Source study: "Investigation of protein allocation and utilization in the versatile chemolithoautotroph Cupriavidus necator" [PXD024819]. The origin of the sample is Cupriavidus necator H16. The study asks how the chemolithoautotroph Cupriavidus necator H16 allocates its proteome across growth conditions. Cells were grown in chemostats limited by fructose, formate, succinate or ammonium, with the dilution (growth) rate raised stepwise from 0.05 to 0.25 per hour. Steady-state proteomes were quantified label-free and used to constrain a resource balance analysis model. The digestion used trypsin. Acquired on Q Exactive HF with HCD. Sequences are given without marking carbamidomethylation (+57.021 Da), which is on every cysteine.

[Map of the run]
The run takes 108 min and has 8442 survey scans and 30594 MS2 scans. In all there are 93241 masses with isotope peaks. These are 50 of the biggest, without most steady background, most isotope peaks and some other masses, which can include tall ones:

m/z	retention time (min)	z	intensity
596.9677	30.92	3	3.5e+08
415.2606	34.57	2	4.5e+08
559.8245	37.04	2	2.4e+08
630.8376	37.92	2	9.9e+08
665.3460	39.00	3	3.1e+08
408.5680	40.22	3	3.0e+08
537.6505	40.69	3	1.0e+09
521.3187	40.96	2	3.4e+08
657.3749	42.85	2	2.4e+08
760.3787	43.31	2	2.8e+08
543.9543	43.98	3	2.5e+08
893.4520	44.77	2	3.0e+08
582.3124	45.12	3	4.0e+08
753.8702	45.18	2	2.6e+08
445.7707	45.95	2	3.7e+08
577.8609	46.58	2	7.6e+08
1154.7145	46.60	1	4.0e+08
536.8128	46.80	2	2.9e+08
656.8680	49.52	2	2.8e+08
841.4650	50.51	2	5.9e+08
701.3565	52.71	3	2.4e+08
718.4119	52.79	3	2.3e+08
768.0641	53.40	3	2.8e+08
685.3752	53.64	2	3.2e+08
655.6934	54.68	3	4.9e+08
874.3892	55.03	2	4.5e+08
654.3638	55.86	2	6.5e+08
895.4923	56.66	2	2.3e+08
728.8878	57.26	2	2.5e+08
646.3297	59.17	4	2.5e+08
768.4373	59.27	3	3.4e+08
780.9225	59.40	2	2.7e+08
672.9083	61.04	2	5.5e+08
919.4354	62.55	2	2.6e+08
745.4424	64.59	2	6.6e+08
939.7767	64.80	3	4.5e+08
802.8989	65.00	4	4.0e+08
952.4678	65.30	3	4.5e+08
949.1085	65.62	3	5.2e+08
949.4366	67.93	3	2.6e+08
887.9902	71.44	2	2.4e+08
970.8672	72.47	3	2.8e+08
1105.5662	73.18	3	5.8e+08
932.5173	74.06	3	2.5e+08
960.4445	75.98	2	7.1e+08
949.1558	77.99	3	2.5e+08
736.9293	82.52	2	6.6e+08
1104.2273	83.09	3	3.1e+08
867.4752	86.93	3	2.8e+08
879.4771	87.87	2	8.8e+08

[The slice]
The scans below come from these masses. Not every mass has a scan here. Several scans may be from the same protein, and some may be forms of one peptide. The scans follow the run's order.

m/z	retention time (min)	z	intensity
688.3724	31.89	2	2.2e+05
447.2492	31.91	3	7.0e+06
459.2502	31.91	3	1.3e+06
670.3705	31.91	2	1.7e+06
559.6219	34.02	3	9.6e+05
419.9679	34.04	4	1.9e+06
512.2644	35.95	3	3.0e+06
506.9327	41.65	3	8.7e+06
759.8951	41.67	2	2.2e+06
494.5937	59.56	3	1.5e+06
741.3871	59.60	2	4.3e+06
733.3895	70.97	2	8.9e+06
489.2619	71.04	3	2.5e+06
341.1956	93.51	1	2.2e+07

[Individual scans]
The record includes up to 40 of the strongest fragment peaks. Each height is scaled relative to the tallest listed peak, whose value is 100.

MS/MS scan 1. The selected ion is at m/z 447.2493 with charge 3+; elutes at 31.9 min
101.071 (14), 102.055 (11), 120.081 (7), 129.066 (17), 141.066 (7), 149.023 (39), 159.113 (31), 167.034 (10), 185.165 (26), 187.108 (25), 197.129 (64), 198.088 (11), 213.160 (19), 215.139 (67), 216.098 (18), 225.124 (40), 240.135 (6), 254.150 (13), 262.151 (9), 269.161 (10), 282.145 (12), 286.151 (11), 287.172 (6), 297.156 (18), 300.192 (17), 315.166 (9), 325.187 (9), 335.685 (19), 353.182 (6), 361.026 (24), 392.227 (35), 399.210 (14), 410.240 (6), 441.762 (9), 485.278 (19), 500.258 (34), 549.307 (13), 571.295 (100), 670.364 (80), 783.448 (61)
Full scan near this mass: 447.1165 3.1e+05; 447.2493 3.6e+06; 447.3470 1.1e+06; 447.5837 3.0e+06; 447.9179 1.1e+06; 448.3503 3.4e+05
Peptide call: ELGASVLVATHSR
Confidence in the match: 99%
From: N-Formylglutamate amidohydrolase (hutG1, Q0K7D3)
Peak annotations: 101.071 (int GA-CO) | 102.055 (a1) | 129.066 (int GA) | 159.113 (int SV-CO) | 185.165 (int VL-CO) | 187.108 (int SV) | 198.088 (int GAS-H2O) | 213.160 (int VL) | 215.139 (a2) | 216.098 (int GAS) | 225.124 (b2-H2O) | 262.151 (y2) | 282.145 (b3-H2O) | 286.151 (y5 2+) | 300.192 (int SVL) | 315.166 (int GASV) | 335.685 (y6 2+) | 353.182 (b4-H2O) | 392.227 (y7 2+) | 399.210 (y3) | 441.762 (y8 2+) | 485.278 (y9 2+) | 500.258 (y4) | 549.307 (y11 2+) | 571.295 (y5) | 670.364 (y6) | 783.448 (y7)

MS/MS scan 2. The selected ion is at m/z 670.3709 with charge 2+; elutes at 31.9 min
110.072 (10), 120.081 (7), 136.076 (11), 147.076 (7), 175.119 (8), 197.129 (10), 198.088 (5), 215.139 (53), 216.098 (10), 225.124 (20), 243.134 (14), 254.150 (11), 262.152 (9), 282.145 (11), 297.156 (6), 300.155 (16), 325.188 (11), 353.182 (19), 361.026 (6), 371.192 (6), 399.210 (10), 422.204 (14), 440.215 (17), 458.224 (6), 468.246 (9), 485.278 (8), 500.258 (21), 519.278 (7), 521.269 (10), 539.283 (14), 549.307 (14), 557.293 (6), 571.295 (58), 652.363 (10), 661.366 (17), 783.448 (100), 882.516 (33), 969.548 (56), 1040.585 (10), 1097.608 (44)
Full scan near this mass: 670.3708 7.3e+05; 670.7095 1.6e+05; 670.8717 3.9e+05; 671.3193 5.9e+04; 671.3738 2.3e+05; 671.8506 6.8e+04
The same neutral mass as scan 1, at another charge and at about the same time. Recurring here: scan 1's y2, y3, y4, y5, y7, y9 2+ and y11 2+.
Peptide call: ELGASVLVATHSR
Confidence in the match: 99%
From: N-Formylglutamate amidohydrolase (hutG1, Q0K7D3)
Peak annotations: 110.072 (H immonium) | 175.119 (y1) | 198.088 (int GAS-H2O) | 215.139 (a2) | 216.098 (int GAS) | 225.124 (b2-H2O) | 243.134 (b2) | 262.152 (y2) | 282.145 (b3-H2O) | 300.155 (b3) | 353.182 (b4-H2O) | 371.192 (b4) | 399.210 (y3) | 440.215 (b5-H2O) | 458.224 (b5) | 485.278 (y9 2+) | 500.258 (y4) | 539.283 (b6-H2O) | 549.307 (y11 2+) | 557.293 (b6) | 571.295 (y5) | 652.363 (b7-H2O) | 661.366 (parent-H2O 2+) | 783.448 (y7) | 882.516 (y8) | 969.548 (y9) | 1040.585 (y10) | 1097.608 (y11)

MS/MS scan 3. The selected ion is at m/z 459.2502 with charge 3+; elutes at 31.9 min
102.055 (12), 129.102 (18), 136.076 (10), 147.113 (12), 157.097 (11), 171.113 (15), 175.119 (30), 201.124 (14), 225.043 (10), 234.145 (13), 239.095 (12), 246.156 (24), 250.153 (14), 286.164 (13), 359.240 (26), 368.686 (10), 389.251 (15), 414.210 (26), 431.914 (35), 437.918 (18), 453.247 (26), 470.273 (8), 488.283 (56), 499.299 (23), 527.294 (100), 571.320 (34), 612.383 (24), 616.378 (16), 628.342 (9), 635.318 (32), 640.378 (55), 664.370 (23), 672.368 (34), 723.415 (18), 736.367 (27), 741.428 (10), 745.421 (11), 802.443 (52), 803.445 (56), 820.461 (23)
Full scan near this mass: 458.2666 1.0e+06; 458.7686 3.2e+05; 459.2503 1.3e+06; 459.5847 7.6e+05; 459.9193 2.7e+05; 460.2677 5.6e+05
Peptide call: ARDALLTM[+15.9949]ELAR
Confidence in the match: 99%
From: Transcription termination/antitermination protein NusA (nusA, Q0K9B8)
Peak annotations: 102.055 (E immonium) | 175.119 (y1) | 246.156 (y2) | 359.240 (y3) | 368.686 (y6 2+) | 414.210 (b4) | 437.918 (parent-CH4SO 3+) | 453.247 (parent-H2O 3+) | 470.273 (y4-H2O) | 488.283 (y4) | 499.299 (a5) | 527.294 (b5) | 571.320 (y5-CH4SO) | 612.383 (a6) | 635.318 (y5) | 640.378 (b6) | 672.368 (y6-CH4SO) | 723.415 (b7-H2O) | 736.367 (y6) | 741.428 (b7)
Looks chimeric with: IGENLTIR/2 at m/z 458.27, with 171.113 (b2) | 389.251 (y3) | 616.378 (y5) | 745.421 (y6) | 802.443 (y7)

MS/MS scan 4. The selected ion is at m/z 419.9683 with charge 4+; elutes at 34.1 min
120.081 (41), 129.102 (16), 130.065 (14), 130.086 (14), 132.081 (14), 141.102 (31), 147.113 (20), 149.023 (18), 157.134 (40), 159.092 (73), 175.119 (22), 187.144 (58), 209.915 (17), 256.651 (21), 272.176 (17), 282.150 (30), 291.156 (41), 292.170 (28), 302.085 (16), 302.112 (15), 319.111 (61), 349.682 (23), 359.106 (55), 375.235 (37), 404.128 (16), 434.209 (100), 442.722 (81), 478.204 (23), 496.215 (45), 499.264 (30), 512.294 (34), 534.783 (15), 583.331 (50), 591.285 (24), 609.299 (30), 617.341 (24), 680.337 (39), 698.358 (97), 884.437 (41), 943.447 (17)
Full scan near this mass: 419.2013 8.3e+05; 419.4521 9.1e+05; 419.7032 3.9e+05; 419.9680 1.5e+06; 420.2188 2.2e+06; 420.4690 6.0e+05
Peptide call: AEHGTIALWDAHSIR
Confidence in the match: 99%
From: N-Formylglutamate amidohydrolase (hutG1, Q0K7D3)
Peak annotations: 159.092 (W immonium) | 175.119 (y1) | 256.651 (y4 2+) | 292.170 (y5 2+) | 302.112 (int WD) | 349.682 (y6 2+) | 375.235 (y3) | 434.209 (y7-NH3 2+) | 442.722 (y7 2+) | 478.204 (b5-H2O) | 496.215 (b5) | 499.264 (y8 2+) | 512.294 (y4) | 534.783 (y9 2+) | 583.331 (y5) | 591.285 (b6-H2O) | 609.299 (b6) | 680.337 (b7) | 698.358 (y6) | 884.437 (y7)

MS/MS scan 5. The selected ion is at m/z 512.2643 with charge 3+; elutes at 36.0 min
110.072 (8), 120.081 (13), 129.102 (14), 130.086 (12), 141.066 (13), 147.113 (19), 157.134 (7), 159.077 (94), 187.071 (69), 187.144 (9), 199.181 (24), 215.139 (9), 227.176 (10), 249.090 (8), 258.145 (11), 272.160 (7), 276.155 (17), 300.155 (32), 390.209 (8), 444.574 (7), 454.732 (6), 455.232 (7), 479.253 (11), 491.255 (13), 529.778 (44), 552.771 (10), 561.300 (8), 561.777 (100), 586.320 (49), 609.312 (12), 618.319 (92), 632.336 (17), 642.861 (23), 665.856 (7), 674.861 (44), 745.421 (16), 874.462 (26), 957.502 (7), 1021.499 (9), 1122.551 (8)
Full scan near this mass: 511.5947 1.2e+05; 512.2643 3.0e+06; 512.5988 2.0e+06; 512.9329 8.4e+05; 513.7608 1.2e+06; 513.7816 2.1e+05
Peptide call: DALLTM[+15.9949]ELAREEK
Confidence in the match: 99%
From: Transcription termination/antitermination protein NusA (nusA, Q0K9B8)
Peak annotations: 129.102 (y1-H2O) | 130.086 (y1-NH3) | 147.113 (y1) | 159.077 (a2) | 187.071 (b2) | 187.144 (int LT-CO) | 199.181 (int LL-CO) | 215.139 (int LT) | 227.176 (int LL) | 249.090 (int TM[+15.9949]) | 258.145 (y2-H2O) | 272.160 (a3) | 276.155 (y2) | 300.155 (b3) | 529.778 (y9-CH4SO 2+) | 552.771 (y9-H2O 2+) | 561.300 (y4) | 561.777 (y9 2+) | 586.320 (y10-CH4SO 2+) | 609.312 (y10-H2O 2+) | 618.319 (y10 2+) | 632.336 (y5) | 642.861 (y11-CH4SO 2+) | 665.856 (y11-H2O 2+) | 674.861 (y11 2+) | 745.421 (y6) | 874.462 (y7) | 957.502 (y8-CH4SO) | 1021.499 (y8) | 1122.551 (y9)

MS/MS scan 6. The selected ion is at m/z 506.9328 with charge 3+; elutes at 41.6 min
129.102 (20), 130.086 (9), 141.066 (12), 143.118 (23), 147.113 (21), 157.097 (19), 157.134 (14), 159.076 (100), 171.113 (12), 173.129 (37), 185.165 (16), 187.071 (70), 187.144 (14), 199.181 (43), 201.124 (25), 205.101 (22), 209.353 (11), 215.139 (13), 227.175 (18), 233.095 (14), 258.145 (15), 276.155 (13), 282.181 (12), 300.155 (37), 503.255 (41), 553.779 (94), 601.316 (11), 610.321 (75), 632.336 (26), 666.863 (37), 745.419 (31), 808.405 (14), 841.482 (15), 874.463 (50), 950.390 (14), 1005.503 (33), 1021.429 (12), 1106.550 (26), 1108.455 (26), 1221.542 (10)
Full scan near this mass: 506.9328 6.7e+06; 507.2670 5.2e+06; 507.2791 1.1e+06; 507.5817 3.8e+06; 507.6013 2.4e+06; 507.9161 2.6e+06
Compared with scan 5, this peptide measures about 15.99 Da lighter. Recurring here: scan 5's b2, b3, y1, y2, y5, y6 and y7. Moved by the same mass, divided by the ion's charge: scan 5's y8 to 1005.503, y9 to 1106.550, y9 2+ to 553.779, y10 2+ to 610.321, y11 2+ to 666.863.
Peptide call: DALLTMELAREEK
Confidence in the match: 99%
From: Transcription termination/antitermination protein NusA (nusA, Q0K9B8)
Peak annotations: 129.102 (y1-H2O) | 130.086 (y1-NH3) | 147.113 (y1) | 159.076 (a2) | 187.071 (b2) | 187.144 (int LT-CO) | 199.181 (int LL-CO) | 205.101 (int TM-CO) | 215.139 (int LT) | 227.175 (int LL) | 233.095 (int TM) | 258.145 (y2-H2O) | 276.155 (y2) | 300.155 (b3) | 503.255 (y8 2+) | 553.779 (y9 2+) | 601.316 (y10-H2O 2+) | 610.321 (y10 2+) | 632.336 (y5) | 666.863 (y11 2+) | 745.419 (y6) | 874.463 (y7) | 1005.503 (y8) | 1106.550 (y9)

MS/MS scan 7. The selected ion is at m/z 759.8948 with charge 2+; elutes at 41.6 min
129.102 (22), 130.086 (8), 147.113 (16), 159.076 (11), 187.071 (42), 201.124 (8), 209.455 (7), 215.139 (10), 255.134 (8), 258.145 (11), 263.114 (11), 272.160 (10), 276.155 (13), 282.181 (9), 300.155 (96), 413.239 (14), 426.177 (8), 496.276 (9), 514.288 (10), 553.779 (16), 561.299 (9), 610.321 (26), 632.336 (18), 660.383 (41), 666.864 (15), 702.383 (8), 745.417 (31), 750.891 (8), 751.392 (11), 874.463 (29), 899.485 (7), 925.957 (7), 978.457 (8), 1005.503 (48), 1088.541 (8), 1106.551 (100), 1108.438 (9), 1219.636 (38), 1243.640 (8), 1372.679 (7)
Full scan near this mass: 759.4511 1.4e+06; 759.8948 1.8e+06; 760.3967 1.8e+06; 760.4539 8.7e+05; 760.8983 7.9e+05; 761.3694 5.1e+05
Same neutral mass as scan 6, at another charge and at about the same time. The peaks in common include scan 6's y5, y6, y7, y8, y9, y9 2+, y10 2+ and y11 2+.
Peptide call: DALLTMELAREEK
Confidence in the match: 99%
From: Transcription termination/antitermination protein NusA (nusA, Q0K9B8)
Peak annotations: 129.102 (y1-H2O) | 130.086 (y1-NH3) | 147.113 (y1) | 159.076 (a2) | 187.071 (b2) | 215.139 (int LT) | 258.145 (y2-H2O) | 272.160 (a3) | 276.155 (y2) | 300.155 (b3) | 413.239 (b4) | 496.276 (b5-H2O) | 514.288 (b5) | 553.779 (y9 2+) | 561.299 (y4) | 610.321 (y10 2+) | 632.336 (y5) | 666.864 (y11 2+) | 702.383 (y12 2+) | 745.417 (y6) | 750.891 (parent-H2O 2+) | 751.392 (parent-H2O 2+ isotope) | 874.463 (y7) | 1005.503 (y8) | 1088.541 (y9-H2O) | 1106.551 (y9) | 1219.636 (y10) | 1243.640 (b11) | 1372.679 (b12)

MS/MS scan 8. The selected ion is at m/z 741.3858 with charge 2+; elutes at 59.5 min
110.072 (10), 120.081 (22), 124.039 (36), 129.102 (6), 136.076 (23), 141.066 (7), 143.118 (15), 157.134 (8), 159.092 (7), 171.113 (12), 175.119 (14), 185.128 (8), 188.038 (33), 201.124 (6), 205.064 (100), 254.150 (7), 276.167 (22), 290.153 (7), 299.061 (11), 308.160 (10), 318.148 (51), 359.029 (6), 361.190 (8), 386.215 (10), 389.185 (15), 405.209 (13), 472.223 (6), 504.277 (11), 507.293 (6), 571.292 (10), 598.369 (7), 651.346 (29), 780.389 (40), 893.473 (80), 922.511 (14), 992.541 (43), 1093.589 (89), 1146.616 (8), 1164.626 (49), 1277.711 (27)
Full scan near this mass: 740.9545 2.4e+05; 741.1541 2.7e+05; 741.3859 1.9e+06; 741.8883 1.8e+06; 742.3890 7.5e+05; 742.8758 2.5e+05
Peptide call: GM[+15.9949]LATVLEFVETR
Confidence in the match: 99%
From: N-Formylglutamate amidohydrolase (hutG1, Q0K7D3)
Peak annotations: 120.081 (F immonium) | 141.066 (b2-CH4SO) | 157.134 (int LA-CO) | 175.119 (y1) | 185.128 (int LA) | 201.124 (int TV) | 205.064 (b2) | 254.150 (b3-CH4SO) | 276.167 (y2) | 290.153 (a3) | 318.148 (b3) | 361.190 (a4) | 389.185 (b4) | 405.209 (y3) | 472.223 (b5-H2O) | 504.277 (y4) | 571.292 (b6-H2O) | 651.346 (y5) | 780.389 (y6) | 893.473 (y7) | 992.541 (y8) | 1093.589 (y9) | 1146.616 (y10-H2O) | 1164.626 (y10) | 1277.711 (y11)

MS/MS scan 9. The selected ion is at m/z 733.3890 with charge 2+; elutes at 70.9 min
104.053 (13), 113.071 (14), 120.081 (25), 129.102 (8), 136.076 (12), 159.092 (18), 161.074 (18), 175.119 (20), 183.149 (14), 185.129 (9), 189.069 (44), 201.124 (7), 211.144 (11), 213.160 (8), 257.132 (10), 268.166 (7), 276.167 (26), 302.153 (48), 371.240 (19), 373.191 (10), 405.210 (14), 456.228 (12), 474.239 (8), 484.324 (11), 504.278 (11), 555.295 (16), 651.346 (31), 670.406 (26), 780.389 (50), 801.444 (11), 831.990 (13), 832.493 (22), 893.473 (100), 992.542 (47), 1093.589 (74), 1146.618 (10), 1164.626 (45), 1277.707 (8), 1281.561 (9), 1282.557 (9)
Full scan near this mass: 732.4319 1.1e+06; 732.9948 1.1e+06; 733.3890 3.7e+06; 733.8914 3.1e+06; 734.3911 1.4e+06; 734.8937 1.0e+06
Relative to scan 8, this peptide measures about 15.99 Da lighter. Shared peaks include that scan's y4, y5, y6, y7, y8, y9, y10 and y11. Shifted by that mass: scan 8's b2 to 189.069, b3 to 302.153, b4 to 373.191.
Peptide call: GMLATVLEFVETR
Confidence in the match: 99%
From: N-Formylglutamate amidohydrolase (hutG1, Q0K7D3)
Peak annotations: 104.053 (M immonium) | 120.081 (F immonium) | 161.074 (a2) | 175.119 (y1) | 185.129 (int LA) | 189.069 (b2) | 201.124 (int TV) | 213.160 (int VL) | 276.167 (y2) | 302.153 (b3) | 373.191 (b4) | 405.210 (y3) | 456.228 (b5-H2O) | 474.239 (b5) | 504.278 (y4) | 555.295 (b6-H2O) | 651.346 (y5) | 780.389 (y6) | 893.473 (y7) | 992.542 (y8) | 1093.589 (y9) | 1146.618 (y10-H2O) | 1164.626 (y10) | 1277.707 (y11)

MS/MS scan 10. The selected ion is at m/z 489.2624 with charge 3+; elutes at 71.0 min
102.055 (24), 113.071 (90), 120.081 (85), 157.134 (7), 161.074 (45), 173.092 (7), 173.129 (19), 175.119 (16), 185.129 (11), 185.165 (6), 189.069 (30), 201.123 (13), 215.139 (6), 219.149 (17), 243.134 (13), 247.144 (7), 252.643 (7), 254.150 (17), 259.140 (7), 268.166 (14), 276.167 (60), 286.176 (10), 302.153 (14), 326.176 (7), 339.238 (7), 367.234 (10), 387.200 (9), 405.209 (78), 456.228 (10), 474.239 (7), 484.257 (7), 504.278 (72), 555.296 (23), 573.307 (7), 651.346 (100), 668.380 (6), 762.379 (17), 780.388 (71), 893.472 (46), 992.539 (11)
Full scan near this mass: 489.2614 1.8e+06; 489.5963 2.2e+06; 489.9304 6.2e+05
Same neutral mass as scan 9, at another charge and at about the same time. The peaks in common include that scan's y1, y2, y3, y4, y5, y6, y7 and y8.
Peptide call: GMLATVLEFVETR
Confidence in the match: 99%
From: N-Formylglutamate amidohydrolase (hutG1, Q0K7D3)
Peak annotations: 102.055 (E immonium) | 120.081 (F immonium) | 157.134 (int LA-CO) | 161.074 (a2) | 173.092 (int AT) | 173.129 (int TV-CO) | 175.119 (y1) | 185.129 (int LA) | 189.069 (b2) | 201.123 (int TV) | 215.139 (int LE-CO) | 219.149 (int FV-CO) | 243.134 (int LE) | 247.144 (int FV) | 252.643 (y4 2+) | 259.140 (y2-NH3) | 268.166 (int LAT-H2O) | 276.167 (y2) | 286.176 (int LAT) | 302.153 (b3) | 326.176 (y5 2+) | 387.200 (y3-H2O) | 405.209 (y3) | 456.228 (b5-H2O) | 474.239 (b5) | 504.278 (y4) | 555.296 (b6-H2O) | 573.307 (b6) | 651.346 (y5) | 668.380 (b7-H2O) | 762.379 (y6-H2O) | 780.388 (y6) | 893.472 (y7) | 992.539 (y8)

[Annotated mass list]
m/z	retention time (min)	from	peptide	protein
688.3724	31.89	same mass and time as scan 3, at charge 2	ARDALLTM[+15.9949]ELAR	nusA
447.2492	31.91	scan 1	ELGASVLVATHSR	hutG1
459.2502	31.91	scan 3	ARDALLTM[+15.9949]ELAR	nusA
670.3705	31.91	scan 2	ELGASVLVATHSR	hutG1
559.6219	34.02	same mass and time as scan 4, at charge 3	AEHGTIALWDAHSIR	hutG1
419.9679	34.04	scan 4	AEHGTIALWDAHSIR	hutG1
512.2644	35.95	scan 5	DALLTM[+15.9949]ELAREEK	nusA
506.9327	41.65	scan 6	DALLTMELAREEK	nusA
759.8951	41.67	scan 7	DALLTMELAREEK	nusA
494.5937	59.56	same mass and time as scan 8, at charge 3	GM[+15.9949]LATVLEFVETR	hutG1
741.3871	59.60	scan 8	GM[+15.9949]LATVLEFVETR	hutG1
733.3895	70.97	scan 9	GMLATVLEFVETR	hutG1
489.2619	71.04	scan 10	GMLATVLEFVETR	hutG1
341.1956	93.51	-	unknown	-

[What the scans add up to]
- Scans 1, 2, 4, 8, 9 and 10: 3 peptides of N-Formylglutamate amidohydrolase (hutG1, Q0K7D3). These scans cover residues 61-73, 143-157 and 258-270 of its 270 residues.
- Scans 3, 5, 6 and 7: 2 peptides of Transcription termination/antitermination protein NusA (nusA, Q0K9B8). These scans cover residues 412-426 of its 491 residues.